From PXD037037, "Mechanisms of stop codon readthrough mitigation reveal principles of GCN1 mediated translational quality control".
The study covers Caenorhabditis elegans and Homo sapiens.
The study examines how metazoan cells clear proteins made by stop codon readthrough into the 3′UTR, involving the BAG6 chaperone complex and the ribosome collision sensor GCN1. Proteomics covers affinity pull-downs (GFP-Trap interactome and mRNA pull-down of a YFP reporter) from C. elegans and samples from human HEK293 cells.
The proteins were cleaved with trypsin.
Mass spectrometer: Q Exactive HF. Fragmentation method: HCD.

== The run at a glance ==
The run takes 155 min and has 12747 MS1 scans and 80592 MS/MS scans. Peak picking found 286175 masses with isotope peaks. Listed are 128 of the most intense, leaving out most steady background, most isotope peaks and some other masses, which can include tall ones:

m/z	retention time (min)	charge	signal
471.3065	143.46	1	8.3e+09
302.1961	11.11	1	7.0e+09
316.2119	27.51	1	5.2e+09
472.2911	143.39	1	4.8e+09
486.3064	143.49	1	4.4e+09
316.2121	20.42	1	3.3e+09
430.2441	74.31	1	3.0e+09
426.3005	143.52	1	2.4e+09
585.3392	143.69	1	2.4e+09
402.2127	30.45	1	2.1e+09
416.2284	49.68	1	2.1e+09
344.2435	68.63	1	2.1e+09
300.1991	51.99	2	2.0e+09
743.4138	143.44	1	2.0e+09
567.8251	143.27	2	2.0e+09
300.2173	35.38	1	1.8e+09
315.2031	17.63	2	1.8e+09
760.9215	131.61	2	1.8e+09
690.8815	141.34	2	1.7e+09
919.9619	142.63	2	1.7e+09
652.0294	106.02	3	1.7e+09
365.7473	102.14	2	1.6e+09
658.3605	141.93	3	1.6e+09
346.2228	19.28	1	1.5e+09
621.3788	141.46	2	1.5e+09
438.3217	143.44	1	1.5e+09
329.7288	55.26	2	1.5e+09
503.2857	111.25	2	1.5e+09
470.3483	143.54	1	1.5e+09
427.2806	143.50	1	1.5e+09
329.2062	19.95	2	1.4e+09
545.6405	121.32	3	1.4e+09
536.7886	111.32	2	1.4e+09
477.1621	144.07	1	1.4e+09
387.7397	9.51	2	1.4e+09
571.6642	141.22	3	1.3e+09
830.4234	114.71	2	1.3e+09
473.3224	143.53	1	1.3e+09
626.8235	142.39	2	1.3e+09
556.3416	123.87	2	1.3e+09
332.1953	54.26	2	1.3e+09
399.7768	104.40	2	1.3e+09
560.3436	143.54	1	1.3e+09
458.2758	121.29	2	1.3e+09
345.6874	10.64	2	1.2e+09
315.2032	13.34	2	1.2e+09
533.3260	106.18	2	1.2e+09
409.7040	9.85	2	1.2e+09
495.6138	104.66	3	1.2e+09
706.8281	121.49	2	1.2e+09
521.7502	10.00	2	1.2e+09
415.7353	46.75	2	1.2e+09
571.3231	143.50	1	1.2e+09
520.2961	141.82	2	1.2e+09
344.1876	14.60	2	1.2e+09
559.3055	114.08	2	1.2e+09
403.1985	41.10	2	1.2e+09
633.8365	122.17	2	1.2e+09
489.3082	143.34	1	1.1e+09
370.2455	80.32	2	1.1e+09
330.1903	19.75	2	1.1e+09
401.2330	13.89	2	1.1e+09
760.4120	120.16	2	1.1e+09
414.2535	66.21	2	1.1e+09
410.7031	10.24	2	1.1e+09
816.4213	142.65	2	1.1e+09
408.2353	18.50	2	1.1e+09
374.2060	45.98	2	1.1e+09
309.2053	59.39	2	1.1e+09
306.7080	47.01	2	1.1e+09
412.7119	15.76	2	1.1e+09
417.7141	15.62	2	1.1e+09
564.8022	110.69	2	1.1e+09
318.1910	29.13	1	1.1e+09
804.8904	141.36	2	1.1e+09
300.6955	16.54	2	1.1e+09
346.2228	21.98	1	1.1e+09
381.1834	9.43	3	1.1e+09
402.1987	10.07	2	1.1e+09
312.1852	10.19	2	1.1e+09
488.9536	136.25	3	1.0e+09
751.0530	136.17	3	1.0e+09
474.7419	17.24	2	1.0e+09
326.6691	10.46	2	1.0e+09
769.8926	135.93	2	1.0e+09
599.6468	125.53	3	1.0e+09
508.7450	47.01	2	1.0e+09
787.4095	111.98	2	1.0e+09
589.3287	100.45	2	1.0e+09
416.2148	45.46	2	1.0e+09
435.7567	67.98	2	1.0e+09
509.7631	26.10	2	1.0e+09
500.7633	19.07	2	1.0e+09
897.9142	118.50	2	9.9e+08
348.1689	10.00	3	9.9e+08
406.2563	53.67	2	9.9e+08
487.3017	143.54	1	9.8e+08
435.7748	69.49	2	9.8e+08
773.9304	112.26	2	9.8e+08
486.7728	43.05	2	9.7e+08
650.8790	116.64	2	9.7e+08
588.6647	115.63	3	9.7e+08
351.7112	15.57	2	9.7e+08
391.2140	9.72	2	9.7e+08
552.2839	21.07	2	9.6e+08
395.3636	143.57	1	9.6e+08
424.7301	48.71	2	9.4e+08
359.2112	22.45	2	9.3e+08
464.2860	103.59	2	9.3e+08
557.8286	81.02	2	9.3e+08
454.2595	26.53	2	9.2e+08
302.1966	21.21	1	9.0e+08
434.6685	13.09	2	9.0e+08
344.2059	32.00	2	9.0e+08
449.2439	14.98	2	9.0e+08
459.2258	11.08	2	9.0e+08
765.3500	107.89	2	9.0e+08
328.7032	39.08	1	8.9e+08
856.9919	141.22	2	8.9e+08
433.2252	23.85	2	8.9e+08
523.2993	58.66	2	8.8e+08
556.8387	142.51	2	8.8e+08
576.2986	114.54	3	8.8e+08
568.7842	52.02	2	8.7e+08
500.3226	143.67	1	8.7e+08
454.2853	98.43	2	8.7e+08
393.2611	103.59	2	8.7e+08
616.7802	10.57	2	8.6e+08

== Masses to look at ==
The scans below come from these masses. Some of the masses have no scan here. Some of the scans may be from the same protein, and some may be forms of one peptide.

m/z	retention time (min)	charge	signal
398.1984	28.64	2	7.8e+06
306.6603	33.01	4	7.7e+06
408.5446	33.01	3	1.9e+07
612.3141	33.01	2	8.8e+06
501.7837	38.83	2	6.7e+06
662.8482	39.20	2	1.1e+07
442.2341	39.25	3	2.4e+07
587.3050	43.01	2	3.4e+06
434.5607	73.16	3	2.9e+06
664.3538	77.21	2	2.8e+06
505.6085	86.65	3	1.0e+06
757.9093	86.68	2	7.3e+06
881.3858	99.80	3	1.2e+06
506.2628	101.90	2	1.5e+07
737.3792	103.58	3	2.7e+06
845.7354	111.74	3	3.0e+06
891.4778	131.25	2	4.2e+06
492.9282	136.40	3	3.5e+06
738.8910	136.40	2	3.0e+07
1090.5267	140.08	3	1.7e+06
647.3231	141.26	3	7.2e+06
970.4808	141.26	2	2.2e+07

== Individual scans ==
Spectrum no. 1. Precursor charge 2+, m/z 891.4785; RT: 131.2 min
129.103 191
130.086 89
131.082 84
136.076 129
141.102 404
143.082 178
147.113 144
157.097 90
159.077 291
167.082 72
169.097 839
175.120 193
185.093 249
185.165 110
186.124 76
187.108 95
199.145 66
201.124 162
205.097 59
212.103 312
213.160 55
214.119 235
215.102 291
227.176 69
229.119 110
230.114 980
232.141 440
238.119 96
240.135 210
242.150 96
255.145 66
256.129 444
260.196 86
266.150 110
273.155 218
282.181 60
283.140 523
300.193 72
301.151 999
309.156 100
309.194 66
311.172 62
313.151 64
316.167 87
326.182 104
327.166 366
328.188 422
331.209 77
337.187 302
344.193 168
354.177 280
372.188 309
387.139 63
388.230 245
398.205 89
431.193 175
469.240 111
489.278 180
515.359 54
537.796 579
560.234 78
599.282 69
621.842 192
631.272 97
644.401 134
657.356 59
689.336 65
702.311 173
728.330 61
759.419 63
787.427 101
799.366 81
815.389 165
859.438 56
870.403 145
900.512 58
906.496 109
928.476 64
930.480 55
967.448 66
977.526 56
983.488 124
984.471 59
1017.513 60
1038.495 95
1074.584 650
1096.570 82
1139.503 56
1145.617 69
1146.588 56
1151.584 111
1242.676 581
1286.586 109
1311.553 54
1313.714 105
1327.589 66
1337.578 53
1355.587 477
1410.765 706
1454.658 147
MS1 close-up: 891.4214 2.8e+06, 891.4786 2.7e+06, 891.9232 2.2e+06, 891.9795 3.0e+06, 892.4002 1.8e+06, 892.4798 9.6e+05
Candidate peptides:
1) SAAAAPAPAPAFDEAALLK	0.99
Protein: glutamate--tRNA ligase (ears-1, Q23315)
Peak labels:
| m/z | ion |
|---|---|
| 129.10 | y1-H2O |
| 130.09 | y1-NH3 |
| 131.08 | a2 |
| 141.10 | int AP-CO |
| 143.08 | int AA |
| 147.11 | y1 |
| 159.08 | b2 |
| 169.10 | int AP |
| 212.10 | b3-H2O |
| 214.12 | int AAA |
| 227.18 | int LL |
| 230.11 | b3 |
| 240.14 | int AAP |
| 260.20 | y2 |
| 266.15 | int PAP |
| 273.16 | a4 |
| 283.14 | b4-H2O |
| 301.15 | b4 |
| 311.17 | int AAAP |
| 316.17 | int PAF |
| 337.19 | int APAP |
| 344.19 | a5 |
| 354.18 | b5-H2O |
| 372.19 | b5 |
| 431.19 | int PAFD |
| 469.24 | b6 |
| 515.36 | y5 |
| 537.80 | y10²⁺ |
| 560.23 | int PAFDE |
| 599.28 | int PAPAFD |
| 621.84 | y12²⁺ |
| 631.27 | int PAFDEA |
| 644.40 | y6 |
| 657.36 | y13²⁺ |
| 759.42 | y7 |
| 906.50 | y8 |
| 977.53 | y9 |
| 1074.58 | y10 |
| 1145.62 | y11 |
| 1242.68 | y12 |
| 1313.71 | y13 |
| 1410.77 | y14 |

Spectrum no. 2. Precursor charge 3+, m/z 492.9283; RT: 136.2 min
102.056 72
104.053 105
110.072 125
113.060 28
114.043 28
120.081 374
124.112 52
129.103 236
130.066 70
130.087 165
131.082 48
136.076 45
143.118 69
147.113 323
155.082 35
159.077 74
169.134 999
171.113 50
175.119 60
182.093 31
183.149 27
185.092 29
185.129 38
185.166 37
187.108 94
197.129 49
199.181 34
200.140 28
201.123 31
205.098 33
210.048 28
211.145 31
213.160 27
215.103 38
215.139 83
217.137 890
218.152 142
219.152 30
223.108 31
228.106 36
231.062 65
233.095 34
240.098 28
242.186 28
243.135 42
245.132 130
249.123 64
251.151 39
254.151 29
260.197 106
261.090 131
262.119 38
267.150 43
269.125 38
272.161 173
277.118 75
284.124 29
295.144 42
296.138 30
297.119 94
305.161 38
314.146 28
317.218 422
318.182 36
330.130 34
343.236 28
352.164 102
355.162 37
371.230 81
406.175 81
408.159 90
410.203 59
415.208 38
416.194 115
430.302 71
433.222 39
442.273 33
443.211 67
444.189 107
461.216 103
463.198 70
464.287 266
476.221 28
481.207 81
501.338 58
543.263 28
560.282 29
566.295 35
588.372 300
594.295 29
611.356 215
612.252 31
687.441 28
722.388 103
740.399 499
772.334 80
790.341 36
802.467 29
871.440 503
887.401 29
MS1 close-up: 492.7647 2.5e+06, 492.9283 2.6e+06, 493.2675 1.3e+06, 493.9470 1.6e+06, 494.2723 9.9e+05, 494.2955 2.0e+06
Candidate peptides:
1) QAGGFVDDVSALVAK	0.99
Protein: Electron transfer flavoprotein subunit beta (etfb-1, Q9TXI4)
Peak labels:
| m/z | ion |
|---|---|
| 120.08 | immonium F |
| 129.10 | y1-H2O |
| 130.09 | y1-NH3 |
| 147.11 | y1 |
| 182.09 | b2-H2O |
| 200.14 | y2-H2O |
| 201.12 | y2-NH3 |
| 218.15 | y2 |
| 240.10 | b3-NH3 |
| 254.15 | int SAL-H2O |
| 262.12 | int GGF |
| 272.16 | int SAL |
| 296.14 | b4-H2O |
| 297.12 | b4-NH3 |
| 314.15 | b4 |
| 317.22 | y3 |
| 330.13 | int VDD |
| 371.23 | int VSAL |
| 430.30 | y4 |
| 433.22 | a5 |
| 444.19 | b5-NH3 |
| 461.22 | b5 |
| 501.34 | y5 |
| 543.26 | b6-NH3 |
| 560.28 | b6 |
| 588.37 | y6 |
| 687.44 | y7 |
| 772.33 | b8-H2O |
| 790.34 | b8 |
| 802.47 | y8 |
Probably co-isolated: IMEFFGLK, 2+, precursor 492.77. Ions: b2 245.13, y2 260.20, y4 464.29, y5 611.36, y6 740.40, y7 871.44

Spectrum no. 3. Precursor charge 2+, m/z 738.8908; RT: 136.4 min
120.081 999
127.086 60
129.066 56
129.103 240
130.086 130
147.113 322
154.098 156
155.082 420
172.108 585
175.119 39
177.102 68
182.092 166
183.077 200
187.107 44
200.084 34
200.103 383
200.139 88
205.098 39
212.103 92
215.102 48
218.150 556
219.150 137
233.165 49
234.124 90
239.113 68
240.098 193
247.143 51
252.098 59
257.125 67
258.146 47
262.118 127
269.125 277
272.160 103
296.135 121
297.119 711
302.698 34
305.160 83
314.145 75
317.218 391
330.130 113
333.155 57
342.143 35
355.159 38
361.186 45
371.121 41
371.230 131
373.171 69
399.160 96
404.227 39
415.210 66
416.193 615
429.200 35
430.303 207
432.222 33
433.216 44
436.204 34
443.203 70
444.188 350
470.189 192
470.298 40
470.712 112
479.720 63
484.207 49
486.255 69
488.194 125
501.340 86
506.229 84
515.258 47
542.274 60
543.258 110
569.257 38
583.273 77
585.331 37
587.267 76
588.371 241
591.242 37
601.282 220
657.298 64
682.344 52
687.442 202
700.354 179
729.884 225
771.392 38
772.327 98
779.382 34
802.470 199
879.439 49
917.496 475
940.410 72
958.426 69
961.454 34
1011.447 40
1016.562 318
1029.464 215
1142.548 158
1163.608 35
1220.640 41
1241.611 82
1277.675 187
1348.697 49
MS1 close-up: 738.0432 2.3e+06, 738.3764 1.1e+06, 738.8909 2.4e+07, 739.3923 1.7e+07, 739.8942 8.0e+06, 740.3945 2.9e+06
Same neutral mass as scan 2, at another charge and at about the same time. Recurring here: scan 2's y1, y2, y3, y4, y5, y6, y7 and y8.
Candidate peptides:
1) QAGGFVDDVSALVAK	0.99
Protein: Electron transfer flavoprotein subunit beta (etfb-1, Q9TXI4)
Peak labels:
| m/z | ion |
|---|---|
| 120.08 | immonium F |
| 129.07 | int AG |
| 129.10 | y1-H2O |
| 130.09 | y1-NH3 |
| 147.11 | y1 |
| 172.11 | a2 |
| 177.10 | int GF-CO |
| 182.09 | b2-H2O |
| 183.08 | b2-NH3 |
| 187.11 | int VS |
| 200.10 | b2 |
| 200.14 | y2-H2O |
| 205.10 | int GF |
| 215.10 | int VD |
| 218.15 | y2 |
| 219.15 | int FV-CO |
| 239.11 | b3-H2O |
| 240.10 | b3-NH3 |
| 247.14 | int FV |
| 257.13 | b3 |
| 258.15 | int VSA |
| 262.12 | int GGF |
| 272.16 | int SAL |
| 296.14 | b4-H2O |
| 297.12 | b4-NH3 |
| 314.15 | b4 |
| 317.22 | y3 |
| 330.13 | int VDD |
| 333.16 | int AGGF |
| 361.19 | int GGFV |
| 371.23 | int VSAL |
| 373.17 | int DVSA |
| 429.20 | int VDDV |
| 430.30 | y4 |
| 443.20 | b5-H2O |
| 444.19 | b5-NH3 |
| 501.34 | y5 |
| 542.27 | b6-H2O |
| 543.26 | b6-NH3 |
| 588.37 | y6 |
| 657.30 | b7-H2O |
| 687.44 | y7 |
| 729.88 | parent-H2O²⁺ |
| 772.33 | b8-H2O |
| 802.47 | y8 |
| 917.50 | y9 |
| 958.43 | b10-H2O |
| 1016.56 | y10 |
| 1029.46 | b11-H2O |
| 1142.55 | b12-H2O |
| 1241.61 | b13-H2O |
| 1277.68 | y13 |

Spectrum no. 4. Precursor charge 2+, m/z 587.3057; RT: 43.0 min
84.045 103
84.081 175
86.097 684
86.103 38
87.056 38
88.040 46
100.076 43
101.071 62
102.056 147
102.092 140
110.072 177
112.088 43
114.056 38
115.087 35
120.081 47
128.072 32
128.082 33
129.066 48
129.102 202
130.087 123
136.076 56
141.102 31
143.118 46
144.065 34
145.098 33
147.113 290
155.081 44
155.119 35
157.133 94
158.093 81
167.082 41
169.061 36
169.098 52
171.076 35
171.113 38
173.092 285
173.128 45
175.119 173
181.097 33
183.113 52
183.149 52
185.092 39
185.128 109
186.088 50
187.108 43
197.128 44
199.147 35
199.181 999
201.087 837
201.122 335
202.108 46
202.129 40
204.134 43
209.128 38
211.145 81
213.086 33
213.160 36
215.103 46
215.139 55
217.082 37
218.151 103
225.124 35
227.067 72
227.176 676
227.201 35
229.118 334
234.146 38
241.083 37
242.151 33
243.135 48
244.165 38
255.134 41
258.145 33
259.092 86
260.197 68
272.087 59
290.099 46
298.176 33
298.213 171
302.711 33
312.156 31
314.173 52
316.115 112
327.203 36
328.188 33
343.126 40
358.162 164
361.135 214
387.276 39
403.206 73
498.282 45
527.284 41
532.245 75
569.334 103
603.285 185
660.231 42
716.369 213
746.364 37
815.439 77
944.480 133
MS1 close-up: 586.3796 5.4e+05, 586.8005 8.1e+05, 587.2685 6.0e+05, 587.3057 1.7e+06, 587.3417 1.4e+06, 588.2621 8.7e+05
Candidate peptides:
1) VEEVLAENNR via the M+1 peak	0.90
Protein: CID domain-containing protein (nrd-1, O01864)
Peak labels:
| m/z | ion |
|---|---|
| 84.05 | immonium E-H2O |
| 86.10 | immonium L/I |
| 87.06 | immonium N |
| 102.06 | immonium E |
| 112.09 | immonium R-NH3 |
| 158.09 | y1-NH3 |
| 175.12 | y1 |
| 201.12 | a2 |
| 229.12 | b2 |
| 314.17 | int LAE |
| 358.16 | b3 |
| 403.21 | y3 |
| 532.25 | y4 |
| 603.29 | y5 |
| 716.37 | y6 |
| 815.44 | y7 |
| 944.48 | y8 |

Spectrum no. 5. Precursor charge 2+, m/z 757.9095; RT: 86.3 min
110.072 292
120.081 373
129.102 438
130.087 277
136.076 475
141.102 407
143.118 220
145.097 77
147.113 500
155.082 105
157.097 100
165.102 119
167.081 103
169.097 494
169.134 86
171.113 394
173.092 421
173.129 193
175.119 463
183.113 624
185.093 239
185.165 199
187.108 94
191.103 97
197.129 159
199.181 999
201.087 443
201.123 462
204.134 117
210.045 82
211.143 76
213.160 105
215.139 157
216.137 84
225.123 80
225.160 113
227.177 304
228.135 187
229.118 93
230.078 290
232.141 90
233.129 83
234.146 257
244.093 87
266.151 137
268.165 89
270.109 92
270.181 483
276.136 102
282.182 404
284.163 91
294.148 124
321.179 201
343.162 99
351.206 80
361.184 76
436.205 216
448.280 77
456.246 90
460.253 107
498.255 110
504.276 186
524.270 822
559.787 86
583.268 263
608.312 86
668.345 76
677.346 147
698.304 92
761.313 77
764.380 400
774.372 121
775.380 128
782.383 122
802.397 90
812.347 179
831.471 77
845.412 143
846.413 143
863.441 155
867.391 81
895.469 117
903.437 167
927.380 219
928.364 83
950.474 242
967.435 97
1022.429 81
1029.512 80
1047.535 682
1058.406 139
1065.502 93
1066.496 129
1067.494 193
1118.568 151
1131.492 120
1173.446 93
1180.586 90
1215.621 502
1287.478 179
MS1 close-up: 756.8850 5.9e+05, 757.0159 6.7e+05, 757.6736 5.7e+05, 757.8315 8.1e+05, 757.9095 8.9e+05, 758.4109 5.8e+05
Candidate peptides:
1) VTVPAPSVSGGDTLSK	0.99
Protein: glutamate--tRNA ligase (ears-1, Q23315)
Peak labels:
| m/z | ion |
|---|---|
| 129.10 | y1-H2O |
| 130.09 | y1-NH3 |
| 147.11 | y1 |
| 173.13 | a2 |
| 183.11 | b2-H2O |
| 201.12 | b2 |
| 216.14 | y2-H2O |
| 230.08 | int GGD |
| 234.15 | y2 |
| 266.15 | int PAP |
| 268.17 | int VPA |
| 282.18 | b3-H2O |
| 448.28 | y4 |
| 524.27 | y11²⁺ |
| 559.79 | y12²⁺ |
| 608.31 | y13²⁺ |
| 677.35 | y7 |
| 764.38 | y8 |
| 846.41 | y9-NH3 |
| 863.44 | y9 |
| 950.47 | y10 |
| 1029.51 | y11-H2O |
| 1047.54 | y11 |
| 1118.57 | y12 |
| 1215.62 | y13 |

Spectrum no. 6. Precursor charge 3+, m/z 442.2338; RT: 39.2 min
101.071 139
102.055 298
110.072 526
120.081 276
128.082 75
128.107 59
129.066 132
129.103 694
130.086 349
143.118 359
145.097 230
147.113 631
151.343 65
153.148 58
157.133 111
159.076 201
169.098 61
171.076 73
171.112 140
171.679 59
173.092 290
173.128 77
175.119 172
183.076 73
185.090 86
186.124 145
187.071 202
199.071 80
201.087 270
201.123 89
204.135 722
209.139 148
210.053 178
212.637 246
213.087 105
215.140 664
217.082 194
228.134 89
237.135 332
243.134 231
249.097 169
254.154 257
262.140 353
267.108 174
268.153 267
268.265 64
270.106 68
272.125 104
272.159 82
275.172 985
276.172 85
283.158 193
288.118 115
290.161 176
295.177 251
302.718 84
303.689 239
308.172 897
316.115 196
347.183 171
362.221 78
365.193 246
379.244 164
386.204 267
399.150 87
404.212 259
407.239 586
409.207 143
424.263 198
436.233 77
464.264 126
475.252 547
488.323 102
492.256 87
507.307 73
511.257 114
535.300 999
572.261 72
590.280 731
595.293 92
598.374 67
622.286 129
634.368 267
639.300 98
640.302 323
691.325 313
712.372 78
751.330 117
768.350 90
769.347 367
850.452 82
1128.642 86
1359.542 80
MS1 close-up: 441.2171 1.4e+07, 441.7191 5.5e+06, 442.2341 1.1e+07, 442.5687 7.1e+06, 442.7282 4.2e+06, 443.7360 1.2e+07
Candidate peptides:
1) AVHVQVTDAEAGK	0.99
Protein: Electron transfer flavoprotein subunit beta (etfb-1, Q9TXI4)
Peak labels:
| m/z | ion |
|---|---|
| 101.07 | immonium Q |
| 102.06 | immonium E |
| 110.07 | immonium H |
| 129.07 | int AG |
| 129.10 | y1-H2O |
| 130.09 | y1-NH3 |
| 143.12 | a2 |
| 147.11 | y1 |
| 159.08 | int DA-CO |
| 171.11 | b2 |
| 173.09 | int AE-CO |
| 173.13 | int VT-CO |
| 183.08 | int AE-H2O |
| 186.12 | y2-H2O |
| 187.07 | int DA |
| 199.07 | int TD-H2O |
| 201.09 | int AE |
| 201.12 | int VT |
| 204.14 | y2 |
| 209.14 | int VH-CO |
| 217.08 | int TD |
| 228.13 | int VQ |
| 237.14 | int VH |
| 268.15 | b5²⁺ |
| 270.11 | int TDA-H2O |
| 272.13 | int AEA |
| 275.17 | y3 |
| 288.12 | int TDA |
| 290.16 | b3-H2O |
| 308.17 | b3 |
| 316.12 | int DAE |
| 365.19 | int HVQ |
| 379.24 | a4 |
| 386.20 | y4-H2O |
| 404.21 | y4 |
| 407.24 | b4 |
| 436.23 | parent-H2O³⁺ |
| 464.26 | int VHVQ |
| 475.25 | y5 |
| 507.31 | a5 |
| 535.30 | b5 |
| 590.28 | y6 |
| 634.37 | b6 |
| 691.33 | y7 |

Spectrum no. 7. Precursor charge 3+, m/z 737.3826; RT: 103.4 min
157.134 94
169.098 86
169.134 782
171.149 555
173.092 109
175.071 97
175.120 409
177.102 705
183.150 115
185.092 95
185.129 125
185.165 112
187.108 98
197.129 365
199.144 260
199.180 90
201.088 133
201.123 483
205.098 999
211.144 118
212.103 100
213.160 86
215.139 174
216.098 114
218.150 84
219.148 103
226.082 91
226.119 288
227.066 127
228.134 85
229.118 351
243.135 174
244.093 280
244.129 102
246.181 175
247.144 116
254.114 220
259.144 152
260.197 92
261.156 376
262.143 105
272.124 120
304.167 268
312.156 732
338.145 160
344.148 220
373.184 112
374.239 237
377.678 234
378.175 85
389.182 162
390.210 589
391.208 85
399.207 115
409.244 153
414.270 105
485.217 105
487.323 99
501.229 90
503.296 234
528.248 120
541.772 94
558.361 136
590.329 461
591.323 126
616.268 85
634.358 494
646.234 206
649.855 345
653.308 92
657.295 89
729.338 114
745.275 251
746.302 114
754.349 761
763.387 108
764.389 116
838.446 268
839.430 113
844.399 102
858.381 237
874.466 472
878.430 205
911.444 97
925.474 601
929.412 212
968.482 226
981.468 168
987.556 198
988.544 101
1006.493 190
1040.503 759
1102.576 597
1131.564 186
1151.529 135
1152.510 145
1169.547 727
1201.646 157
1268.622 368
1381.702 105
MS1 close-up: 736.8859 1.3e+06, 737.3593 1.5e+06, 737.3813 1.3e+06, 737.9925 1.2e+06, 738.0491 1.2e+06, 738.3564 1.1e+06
Candidate peptides:
1) VVTTFGSHLSSLNLPEEHSR	0.90
Protein: Nucleoporin ndc-1 (npp-22, Q8I4N3)
Peak labels:
| m/z | ion |
|---|---|
| 171.15 | a2 |
| 175.12 | y1 |
| 199.14 | b2 |
| 377.68 | y6²⁺ |
| 399.21 | y3 |
| 528.25 | y4 |
| 657.30 | y5 |
| 754.35 | y6 |
| 981.47 | y8 |
| 1006.49 | y18²⁺ |
| 1268.62 | y11 |
| 1381.70 | y12 |

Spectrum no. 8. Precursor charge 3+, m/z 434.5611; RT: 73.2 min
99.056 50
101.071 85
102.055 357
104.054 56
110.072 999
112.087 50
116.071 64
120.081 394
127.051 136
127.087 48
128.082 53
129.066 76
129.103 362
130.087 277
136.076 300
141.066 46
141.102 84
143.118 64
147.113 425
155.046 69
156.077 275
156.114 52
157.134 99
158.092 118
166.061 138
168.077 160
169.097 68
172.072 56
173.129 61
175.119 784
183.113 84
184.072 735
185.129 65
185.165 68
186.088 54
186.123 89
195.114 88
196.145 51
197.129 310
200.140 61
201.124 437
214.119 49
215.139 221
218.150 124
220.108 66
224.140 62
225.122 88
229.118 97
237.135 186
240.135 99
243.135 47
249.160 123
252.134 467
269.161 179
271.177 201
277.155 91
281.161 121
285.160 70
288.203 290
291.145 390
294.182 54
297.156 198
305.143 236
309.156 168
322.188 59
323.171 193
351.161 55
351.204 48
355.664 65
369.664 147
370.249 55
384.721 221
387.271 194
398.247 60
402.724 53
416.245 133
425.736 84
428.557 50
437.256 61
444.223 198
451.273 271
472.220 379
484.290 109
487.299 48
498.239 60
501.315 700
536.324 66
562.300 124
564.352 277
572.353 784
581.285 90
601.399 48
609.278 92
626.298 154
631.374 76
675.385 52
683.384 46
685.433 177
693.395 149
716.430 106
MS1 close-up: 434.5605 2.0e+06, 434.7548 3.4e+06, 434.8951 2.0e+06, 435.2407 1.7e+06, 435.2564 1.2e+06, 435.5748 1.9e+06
Candidate peptides:
1) TYMWGVIYLR	0.25
Peak labels:
| m/z | ion |
|---|---|
| 104.05 | immonium M |
| 112.09 | immonium R-NH3 |
| 136.08 | immonium Y |
| 158.09 | y1-NH3 |
| 175.12 | y1 |
| 271.18 | y2-NH3 |
| 288.20 | y2 |
| 428.56 | parent-H2O³⁺ |
| 451.27 | y3 |
| 564.35 | y4 |

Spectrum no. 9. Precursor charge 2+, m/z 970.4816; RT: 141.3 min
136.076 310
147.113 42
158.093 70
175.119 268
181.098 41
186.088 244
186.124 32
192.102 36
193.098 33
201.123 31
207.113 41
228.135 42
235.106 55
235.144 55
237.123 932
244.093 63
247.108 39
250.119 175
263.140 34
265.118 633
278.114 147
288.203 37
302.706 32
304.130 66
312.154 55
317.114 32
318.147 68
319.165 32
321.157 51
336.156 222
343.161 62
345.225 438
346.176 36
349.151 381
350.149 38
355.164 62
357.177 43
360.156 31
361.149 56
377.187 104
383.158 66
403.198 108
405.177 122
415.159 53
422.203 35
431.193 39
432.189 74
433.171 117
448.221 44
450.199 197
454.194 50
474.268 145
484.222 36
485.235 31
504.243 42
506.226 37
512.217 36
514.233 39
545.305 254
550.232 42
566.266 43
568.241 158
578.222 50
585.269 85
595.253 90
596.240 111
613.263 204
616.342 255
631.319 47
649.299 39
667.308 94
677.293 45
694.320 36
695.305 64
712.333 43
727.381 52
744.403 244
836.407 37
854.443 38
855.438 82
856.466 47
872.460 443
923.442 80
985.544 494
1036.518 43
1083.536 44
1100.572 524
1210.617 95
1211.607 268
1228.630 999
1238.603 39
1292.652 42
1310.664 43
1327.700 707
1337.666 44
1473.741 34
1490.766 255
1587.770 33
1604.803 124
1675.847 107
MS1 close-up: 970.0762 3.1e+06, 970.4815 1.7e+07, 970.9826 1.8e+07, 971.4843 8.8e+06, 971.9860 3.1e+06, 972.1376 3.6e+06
Candidate peptides:
1) TYANYVQDIQQAAEGLR	0.99
Protein: MFS domain-containing protein (CELE_Y69E1A.1, Q9XW39)
Peak labels:
| m/z | ion |
|---|---|
| 136.08 | immonium Y |
| 158.09 | y1-NH3 |
| 175.12 | y1 |
| 186.09 | int AN |
| 207.11 | int YA-CO |
| 228.14 | int VQ |
| 235.11 | int YA |
| 235.14 | int YV-CO |
| 237.12 | a2 |
| 244.09 | int QD |
| 247.11 | b2-H2O |
| 250.12 | int NY-CO |
| 263.14 | int YV |
| 265.12 | b2 |
| 278.11 | int NY |
| 288.20 | y2 |
| 318.15 | b3-H2O |
| 336.16 | b3 |
| 343.16 | int VQD |
| 345.23 | y3 |
| 349.15 | int YAN |
| 357.18 | int QDI |
| 422.20 | a4 |
| 432.19 | b4-H2O |
| 433.17 | b4-NH3 |
| 448.22 | int ANYV |
| 450.20 | b4 |
| 474.27 | y4 |
| 485.24 | int QDIQ |
| 506.23 | int YVQD |
| 512.22 | int YANY |
| 545.31 | y5 |
| 585.27 | a5 |
| 595.25 | b5-H2O |
| 596.24 | b5-NH3 |
| 613.26 | b5 |
| 616.34 | y6 |
| 694.32 | b6-H2O |
| 695.31 | b6-NH3 |
| 712.33 | b6 |
| 727.38 | y7-NH3 |
| 744.40 | y7 |
| 854.44 | y8-H2O |
| 855.44 | y8-NH3 |
| 872.46 | y8 |
| 985.54 | y9 |
| 1083.54 | y10-NH3 |
| 1100.57 | y10 |
| 1210.62 | y11-H2O |
| 1211.61 | y11-NH3 |
| 1228.63 | y11 |
| 1310.66 | y12-NH3 |
| 1327.70 | y12 |
| 1473.74 | y13-NH3 |
| 1490.77 | y13 |
| 1587.77 | y14-NH3 |
| 1604.80 | y14 |
| 1675.85 | y15 |

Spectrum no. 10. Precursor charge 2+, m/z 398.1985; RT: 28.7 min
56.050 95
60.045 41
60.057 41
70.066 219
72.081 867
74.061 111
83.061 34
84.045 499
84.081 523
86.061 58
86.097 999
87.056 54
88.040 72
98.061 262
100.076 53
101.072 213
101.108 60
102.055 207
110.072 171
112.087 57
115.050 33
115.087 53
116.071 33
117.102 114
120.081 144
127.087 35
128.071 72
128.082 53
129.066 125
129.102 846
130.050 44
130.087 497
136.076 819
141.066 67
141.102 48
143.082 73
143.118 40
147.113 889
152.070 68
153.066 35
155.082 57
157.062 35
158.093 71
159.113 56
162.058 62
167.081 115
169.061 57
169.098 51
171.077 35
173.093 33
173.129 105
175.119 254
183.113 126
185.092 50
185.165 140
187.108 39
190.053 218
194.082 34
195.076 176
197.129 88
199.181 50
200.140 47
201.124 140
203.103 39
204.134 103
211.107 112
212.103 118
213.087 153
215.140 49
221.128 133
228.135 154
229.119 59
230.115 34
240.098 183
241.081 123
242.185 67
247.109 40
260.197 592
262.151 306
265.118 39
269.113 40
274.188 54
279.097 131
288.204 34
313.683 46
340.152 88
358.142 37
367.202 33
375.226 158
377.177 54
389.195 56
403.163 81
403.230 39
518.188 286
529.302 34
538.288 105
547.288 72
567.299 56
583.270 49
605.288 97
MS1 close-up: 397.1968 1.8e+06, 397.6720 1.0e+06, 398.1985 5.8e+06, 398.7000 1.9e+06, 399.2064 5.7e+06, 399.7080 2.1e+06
Candidate peptides: unknown

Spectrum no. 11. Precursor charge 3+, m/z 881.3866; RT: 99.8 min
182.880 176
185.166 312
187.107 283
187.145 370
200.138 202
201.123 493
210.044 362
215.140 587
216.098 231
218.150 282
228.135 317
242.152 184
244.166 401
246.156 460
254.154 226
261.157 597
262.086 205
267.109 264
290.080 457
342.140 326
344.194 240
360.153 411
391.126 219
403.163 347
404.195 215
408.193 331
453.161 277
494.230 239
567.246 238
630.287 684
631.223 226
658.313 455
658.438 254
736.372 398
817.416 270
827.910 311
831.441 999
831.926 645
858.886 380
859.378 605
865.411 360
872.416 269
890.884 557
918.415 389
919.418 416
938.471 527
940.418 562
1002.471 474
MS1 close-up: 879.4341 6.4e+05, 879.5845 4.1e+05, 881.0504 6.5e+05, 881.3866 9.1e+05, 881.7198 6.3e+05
Candidate peptides:
1) GSNTC[+57.0215]ELVFDNC[+57.0215]EIHESQIM[+15.9949]GGK via the M+1 peak	0.90
Protein: Isovaleryl-CoA dehydrogenase, mitochondrial (ivd-1, G5EEH6)
Peak labels:
| m/z | ion |
|---|---|
| 187.11 | y2-NH3 |
| 261.16 | y3 |
| 262.09 | int M[+15.9949]GG |
| 342.14 | b4-H2O |
| 344.19 | y4-CH4SO |
| 360.15 | b4 |
| 403.16 | int C[+57.0215]EL |
| 408.19 | y4 |
| 736.37 | y7 |
| 858.89 | y15-CH4SO²⁺ |
| 865.41 | y8 |
| 890.88 | y15²⁺ |
| 938.47 | y9-CH4SO |
| 940.42 | y16²⁺ |
| 1002.47 | y9 |

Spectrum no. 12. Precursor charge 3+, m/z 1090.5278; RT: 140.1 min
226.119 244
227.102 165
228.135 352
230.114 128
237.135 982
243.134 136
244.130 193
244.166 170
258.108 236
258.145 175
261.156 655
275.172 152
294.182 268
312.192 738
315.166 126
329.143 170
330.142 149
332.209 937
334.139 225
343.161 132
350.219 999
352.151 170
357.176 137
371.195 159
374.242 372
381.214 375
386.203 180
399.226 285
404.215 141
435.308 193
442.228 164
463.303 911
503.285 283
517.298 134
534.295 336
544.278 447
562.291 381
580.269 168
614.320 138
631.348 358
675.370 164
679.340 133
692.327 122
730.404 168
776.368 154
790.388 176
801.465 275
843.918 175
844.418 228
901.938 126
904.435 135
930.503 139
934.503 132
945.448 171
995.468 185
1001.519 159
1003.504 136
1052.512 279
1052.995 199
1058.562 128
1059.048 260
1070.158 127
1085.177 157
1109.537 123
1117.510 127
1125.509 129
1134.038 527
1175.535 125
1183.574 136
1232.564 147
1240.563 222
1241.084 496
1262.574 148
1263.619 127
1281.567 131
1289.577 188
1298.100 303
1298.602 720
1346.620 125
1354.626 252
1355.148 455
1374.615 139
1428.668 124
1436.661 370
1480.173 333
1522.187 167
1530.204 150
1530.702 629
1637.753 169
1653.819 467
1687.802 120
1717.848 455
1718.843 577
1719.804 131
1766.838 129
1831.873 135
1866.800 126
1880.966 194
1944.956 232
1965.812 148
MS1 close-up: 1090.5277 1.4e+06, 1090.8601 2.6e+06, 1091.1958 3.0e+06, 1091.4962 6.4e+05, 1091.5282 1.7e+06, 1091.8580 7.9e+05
Candidate peptides:
1) PLTSYIDNVYNTSDNNRSDVAEAVQELNK	0.99
Protein: Apoptosis-linked gene 2-interacting protein X 1 (alx-1, P34552)
Peak labels:
| m/z | ion |
|---|---|
| 244.13 | y2-NH3 |
| 261.16 | y2 |
| 294.18 | b3-H2O |
| 312.19 | b3 |
| 329.14 | int DNV |
| 334.14 | int TSY-H2O |
| 343.16 | int IDN |
| 352.15 | int TSY |
| 357.18 | int VQE |
| 371.20 | int QEL |
| 374.24 | y3 |
| 381.21 | b4-H2O |
| 399.23 | b4 |
| 442.23 | int IDNV |
| 503.29 | y4 |
| 534.30 | a5 |
| 544.28 | b5-H2O |
| 562.29 | b5 |
| 614.32 | y5-NH3 |
| 631.35 | y5 |
| 675.37 | b6 |
| 730.40 | y6 |
| 790.39 | b7 |
| 843.92 | y15²⁺ |
| 844.42 | y15²⁺ isotope |
| 904.44 | b8 |
| 930.50 | y8 |
| 995.47 | y18²⁺ |
| 1001.52 | y9 |
| 1003.50 | b9 |
| 1052.51 | y19²⁺ |
| 1125.51 | y20-NH3²⁺ |
| 1134.04 | y20²⁺ |
| 1183.57 | y21²⁺ |
| 1240.56 | y22²⁺ |
| 1289.58 | y23-NH3²⁺ |
| 1298.10 | y23²⁺ |
| 1298.60 | y23²⁺ isotope |
| 1354.63 | y24²⁺ |
| 1530.20 | y27²⁺ |

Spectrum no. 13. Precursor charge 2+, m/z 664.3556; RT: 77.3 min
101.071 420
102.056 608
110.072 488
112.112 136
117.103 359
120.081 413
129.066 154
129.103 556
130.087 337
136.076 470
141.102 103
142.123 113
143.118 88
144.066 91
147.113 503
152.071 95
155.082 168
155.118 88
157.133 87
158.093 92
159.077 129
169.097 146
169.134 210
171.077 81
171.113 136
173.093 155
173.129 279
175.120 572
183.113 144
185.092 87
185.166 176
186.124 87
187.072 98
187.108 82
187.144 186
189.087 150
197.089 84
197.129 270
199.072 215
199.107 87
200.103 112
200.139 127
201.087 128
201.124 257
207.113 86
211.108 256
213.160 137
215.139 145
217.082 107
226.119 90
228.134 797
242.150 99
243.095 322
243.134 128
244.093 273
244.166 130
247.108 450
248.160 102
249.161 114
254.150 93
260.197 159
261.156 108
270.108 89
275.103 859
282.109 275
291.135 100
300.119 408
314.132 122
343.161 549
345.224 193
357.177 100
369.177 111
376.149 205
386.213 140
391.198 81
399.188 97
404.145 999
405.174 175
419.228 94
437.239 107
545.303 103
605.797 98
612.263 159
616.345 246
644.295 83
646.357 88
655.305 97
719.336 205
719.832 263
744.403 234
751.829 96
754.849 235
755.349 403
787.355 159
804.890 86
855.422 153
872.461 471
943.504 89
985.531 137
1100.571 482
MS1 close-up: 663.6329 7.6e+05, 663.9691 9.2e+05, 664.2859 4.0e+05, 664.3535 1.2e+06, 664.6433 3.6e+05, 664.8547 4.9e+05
Relative to scan 9, the neutral mass is about 612.25 Da lighter. The peaks in common include that scan's y1, y3, y5, y6, y7, y8, y9 and y10.
Candidate peptides:
1) VQDIQQAAEGLR	0.99
Protein: MFS domain-containing protein (CELE_Y69E1A.1, Q9XW39)
Peak labels:
| m/z | ion |
|---|---|
| 101.07 | immonium Q |
| 102.06 | immonium E |
| 158.09 | y1-NH3 |
| 175.12 | y1 |
| 200.14 | a2 |
| 211.11 | b2-NH3 |
| 228.13 | b2 |
| 343.16 | b3 |
| 345.22 | y3 |
| 357.18 | int QDI |
| 545.30 | y5 |
| 616.35 | y6 |
| 744.40 | y7 |
| 855.42 | y8-NH3 |
| 872.46 | y8 |
| 985.53 | y9 |
| 1100.57 | y10 |

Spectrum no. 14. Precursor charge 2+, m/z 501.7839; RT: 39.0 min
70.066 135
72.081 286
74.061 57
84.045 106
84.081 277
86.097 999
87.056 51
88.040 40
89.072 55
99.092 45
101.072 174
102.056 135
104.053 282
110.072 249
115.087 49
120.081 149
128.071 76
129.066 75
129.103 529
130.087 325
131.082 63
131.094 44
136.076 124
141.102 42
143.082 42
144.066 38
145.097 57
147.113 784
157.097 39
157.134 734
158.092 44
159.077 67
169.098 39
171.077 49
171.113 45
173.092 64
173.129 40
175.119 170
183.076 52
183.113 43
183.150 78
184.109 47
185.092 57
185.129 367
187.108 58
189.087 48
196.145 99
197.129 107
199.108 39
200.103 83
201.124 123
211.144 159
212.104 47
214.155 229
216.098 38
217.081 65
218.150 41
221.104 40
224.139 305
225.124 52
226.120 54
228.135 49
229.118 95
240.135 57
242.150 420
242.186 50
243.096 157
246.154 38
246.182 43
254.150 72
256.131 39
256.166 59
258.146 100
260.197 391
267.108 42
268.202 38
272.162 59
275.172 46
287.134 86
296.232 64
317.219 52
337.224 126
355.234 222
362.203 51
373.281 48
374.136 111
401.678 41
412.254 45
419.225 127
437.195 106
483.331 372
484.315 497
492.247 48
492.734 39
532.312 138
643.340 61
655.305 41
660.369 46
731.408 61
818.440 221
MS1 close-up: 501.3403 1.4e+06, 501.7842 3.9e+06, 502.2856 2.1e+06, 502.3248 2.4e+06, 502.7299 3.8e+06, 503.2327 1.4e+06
Candidate peptides:
1) ALSAQLGSQK	0.99
Protein: Metaxin-2 homolog (mtx-2, P34599)
Peak labels:
| m/z | ion |
|---|---|
| 84.05 | immonium Q-NH3 |
| 84.08 | immonium K-NH3 |
| 86.10 | immonium L/I |
| 101.07 | immonium Q |
| 129.10 | y1-H2O |
| 130.09 | y1-NH3 |
| 147.11 | y1 |
| 157.13 | a2 |
| 185.13 | b2 |
| 254.15 | b3-H2O |
| 258.15 | y2-NH3 |
| 272.16 | b3 |
| 275.17 | y2 |
| 287.13 | int SAQ |
| 362.20 | y3 |
| 419.23 | y4 |
| 532.31 | y5 |
| 643.34 | y6-NH3 |
| 660.37 | y6 |
| 731.41 | y7 |
| 818.44 | y8 |

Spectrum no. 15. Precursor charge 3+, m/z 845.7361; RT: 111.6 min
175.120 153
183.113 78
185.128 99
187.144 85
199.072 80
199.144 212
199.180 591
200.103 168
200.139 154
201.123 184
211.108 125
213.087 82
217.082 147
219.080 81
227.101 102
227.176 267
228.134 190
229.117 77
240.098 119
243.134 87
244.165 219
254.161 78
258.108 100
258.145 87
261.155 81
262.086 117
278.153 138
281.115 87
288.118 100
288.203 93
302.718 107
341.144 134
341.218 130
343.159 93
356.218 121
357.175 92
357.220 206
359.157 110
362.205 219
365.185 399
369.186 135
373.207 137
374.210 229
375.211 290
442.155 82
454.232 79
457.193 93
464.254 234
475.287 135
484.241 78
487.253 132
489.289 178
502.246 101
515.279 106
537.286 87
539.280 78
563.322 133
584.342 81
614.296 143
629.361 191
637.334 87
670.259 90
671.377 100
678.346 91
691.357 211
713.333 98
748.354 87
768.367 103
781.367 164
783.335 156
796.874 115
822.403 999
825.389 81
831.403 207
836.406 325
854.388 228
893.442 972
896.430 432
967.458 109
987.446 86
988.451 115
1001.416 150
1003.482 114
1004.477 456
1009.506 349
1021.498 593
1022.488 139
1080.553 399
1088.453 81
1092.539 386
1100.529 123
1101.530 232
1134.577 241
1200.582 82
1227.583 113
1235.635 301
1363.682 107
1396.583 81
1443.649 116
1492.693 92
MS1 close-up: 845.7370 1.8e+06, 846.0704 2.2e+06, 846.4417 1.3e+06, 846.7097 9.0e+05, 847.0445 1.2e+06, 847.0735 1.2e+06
Candidate peptides:
1) LISGEHMGALAM[+15.9949]SEAQAGSDVVSMK	0.99
Protein: Isovaleryl-CoA dehydrogenase, mitochondrial (ivd-1, G5EEH6)
Peak labels:
| m/z | ion |
|---|---|
| 183.11 | int IS-H2O |
| 185.13 | int AL |
| 199.07 | int SE-H2O |
| 199.14 | int VV |
| 199.18 | a2 |
| 200.10 | int AQ |
| 201.12 | int IS |
| 217.08 | int SE |
| 219.08 | int AM[+15.9949] |
| 227.18 | b2 |
| 258.15 | int ISG |
| 278.15 | y2 |
| 288.12 | int SEA |
| 359.16 | int GSDV |
| 365.19 | y3 |
| 464.25 | y4 |
| 502.25 | y10-H2O²⁺ |
| 563.32 | y5 |
| 614.30 | b12²⁺ |
| 637.33 | b6 |
| 678.35 | y6 |
| 713.33 | b14-H2O²⁺ |
| 748.35 | y7-NH3 |
| 768.37 | b7 |
| 822.40 | y8 |
| 825.39 | b8 |
| 893.44 | y9 |
| 896.43 | b9 |
| 1003.48 | y10-H2O |
| 1004.48 | y10-NH3 |
| 1009.51 | b10 |
| 1021.50 | y10 |
| 1080.55 | b11 |
| 1092.54 | y11 |
| 1227.58 | b12 |
| 1443.65 | b14 |

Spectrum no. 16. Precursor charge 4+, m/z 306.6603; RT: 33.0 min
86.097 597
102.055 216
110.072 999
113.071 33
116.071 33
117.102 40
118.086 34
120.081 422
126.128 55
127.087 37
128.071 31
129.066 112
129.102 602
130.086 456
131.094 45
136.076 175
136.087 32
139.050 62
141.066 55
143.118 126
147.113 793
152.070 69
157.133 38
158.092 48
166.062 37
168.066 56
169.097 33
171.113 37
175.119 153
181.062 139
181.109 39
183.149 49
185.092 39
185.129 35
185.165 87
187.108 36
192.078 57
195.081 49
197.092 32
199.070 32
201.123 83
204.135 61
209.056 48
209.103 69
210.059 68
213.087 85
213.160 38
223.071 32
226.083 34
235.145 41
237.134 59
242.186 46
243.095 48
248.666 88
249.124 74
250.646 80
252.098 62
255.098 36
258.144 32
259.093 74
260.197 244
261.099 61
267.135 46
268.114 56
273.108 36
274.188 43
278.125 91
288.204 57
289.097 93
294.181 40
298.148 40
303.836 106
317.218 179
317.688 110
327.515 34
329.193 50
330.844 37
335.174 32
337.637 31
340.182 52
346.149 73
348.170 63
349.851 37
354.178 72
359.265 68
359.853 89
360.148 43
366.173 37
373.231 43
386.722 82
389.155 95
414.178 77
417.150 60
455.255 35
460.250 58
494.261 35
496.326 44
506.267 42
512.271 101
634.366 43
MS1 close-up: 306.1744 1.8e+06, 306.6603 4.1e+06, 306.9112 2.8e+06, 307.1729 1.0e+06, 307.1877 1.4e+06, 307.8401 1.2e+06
Candidate peptides:
1) ENAHFEHVIK	0.99
Protein: glutamate--tRNA ligase (ears-1, Q23315)
Peak labels:
| m/z | ion |
|---|---|
| 86.10 | immonium L/I |
| 102.06 | a1 |
| 110.07 | immonium H |
| 120.08 | immonium F |
| 129.10 | y1-H2O |
| 130.09 | y1-NH3 |
| 147.11 | y1 |
| 181.11 | int AH-CO |
| 185.17 | int VI-CO |
| 209.10 | int AH |
| 213.16 | int VI |
| 226.08 | b2-H2O |
| 237.13 | int HV |
| 242.19 | y2-H2O |
| 248.67 | y4²⁺ |
| 260.20 | y2 |
| 303.84 | y7³⁺ |
| 327.52 | y8³⁺ |
| 359.27 | y3 |
| 386.72 | y6²⁺ |
| 414.18 | int HFE |
| 455.26 | y7²⁺ |
| 496.33 | y4 |

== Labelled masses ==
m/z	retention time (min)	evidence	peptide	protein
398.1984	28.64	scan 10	unlabelled	-
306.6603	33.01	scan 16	ENAHFEHVIK	ears-1
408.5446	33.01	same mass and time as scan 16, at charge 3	ENAHFEHVIK	ears-1
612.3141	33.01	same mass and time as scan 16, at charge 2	ENAHFEHVIK	ears-1
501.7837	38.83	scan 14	ALSAQLGSQK	mtx-2
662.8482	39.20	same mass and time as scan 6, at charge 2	AVHVQVTDAEAGK	etfb-1
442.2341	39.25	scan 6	AVHVQVTDAEAGK	etfb-1
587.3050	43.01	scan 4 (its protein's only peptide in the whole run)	VEEVLAENNR via the M+1 peak	nrd-1 (rests on one peptide)
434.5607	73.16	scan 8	TYMWGVIYLR (only a guess)	-
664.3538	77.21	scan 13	VQDIQQAAEGLR	MFS domain-containing protein (Q9XW39)
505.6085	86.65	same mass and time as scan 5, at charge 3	VTVPAPSVSGGDTLSK	ears-1
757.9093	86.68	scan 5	VTVPAPSVSGGDTLSK	ears-1
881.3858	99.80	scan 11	GSNTC[+57.0215]ELVFDNC[+57.0215]EIHESQIM[+15.9949]GGK via the M+1 peak	ivd-1
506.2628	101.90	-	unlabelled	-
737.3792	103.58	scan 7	VVTTFGSHLSSLNLPEEHSR	npp-22
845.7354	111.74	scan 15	LISGEHMGALAM[+15.9949]SEAQAGSDVVSMK	ivd-1
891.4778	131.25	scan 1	SAAAAPAPAPAFDEAALLK	ears-1
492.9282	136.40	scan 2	QAGGFVDDVSALVAK	etfb-1
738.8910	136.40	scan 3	QAGGFVDDVSALVAK	etfb-1
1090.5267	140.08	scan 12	PLTSYIDNVYNTSDNNRSDVAEAVQELNK	alx-1
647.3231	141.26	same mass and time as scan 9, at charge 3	TYANYVQDIQQAAEGLR	MFS domain-containing protein (Q9XW39)
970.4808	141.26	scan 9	TYANYVQDIQQAAEGLR	MFS domain-containing protein (Q9XW39)

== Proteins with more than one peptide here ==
- Scans 1, 5 and 16: 3 peptides of glutamate--tRNA ligase (ears-1, Q23315). These scans cover residues 240-249, 1004-1019 and 1073-1091 of its 1149 residues.
- Scans 2, 3 and 6: 2 peptides of Electron transfer flavoprotein subunit beta (etfb-1, Q9TXI4). These scans cover residues 83-95 and 232-246 of its 255 residues.
- Scans 9 and 13: 2 peptides of MFS domain-containing protein (CELE_Y69E1A.1, Q9XW39). These scans cover residues 57-73 of its 322 residues.
- Scans 11 and 15: 2 peptides of Isovaleryl-CoA dehydrogenase, mitochondrial (ivd-1, G5EEH6). These scans cover residues 150-174 and 242-264 of its 419 residues.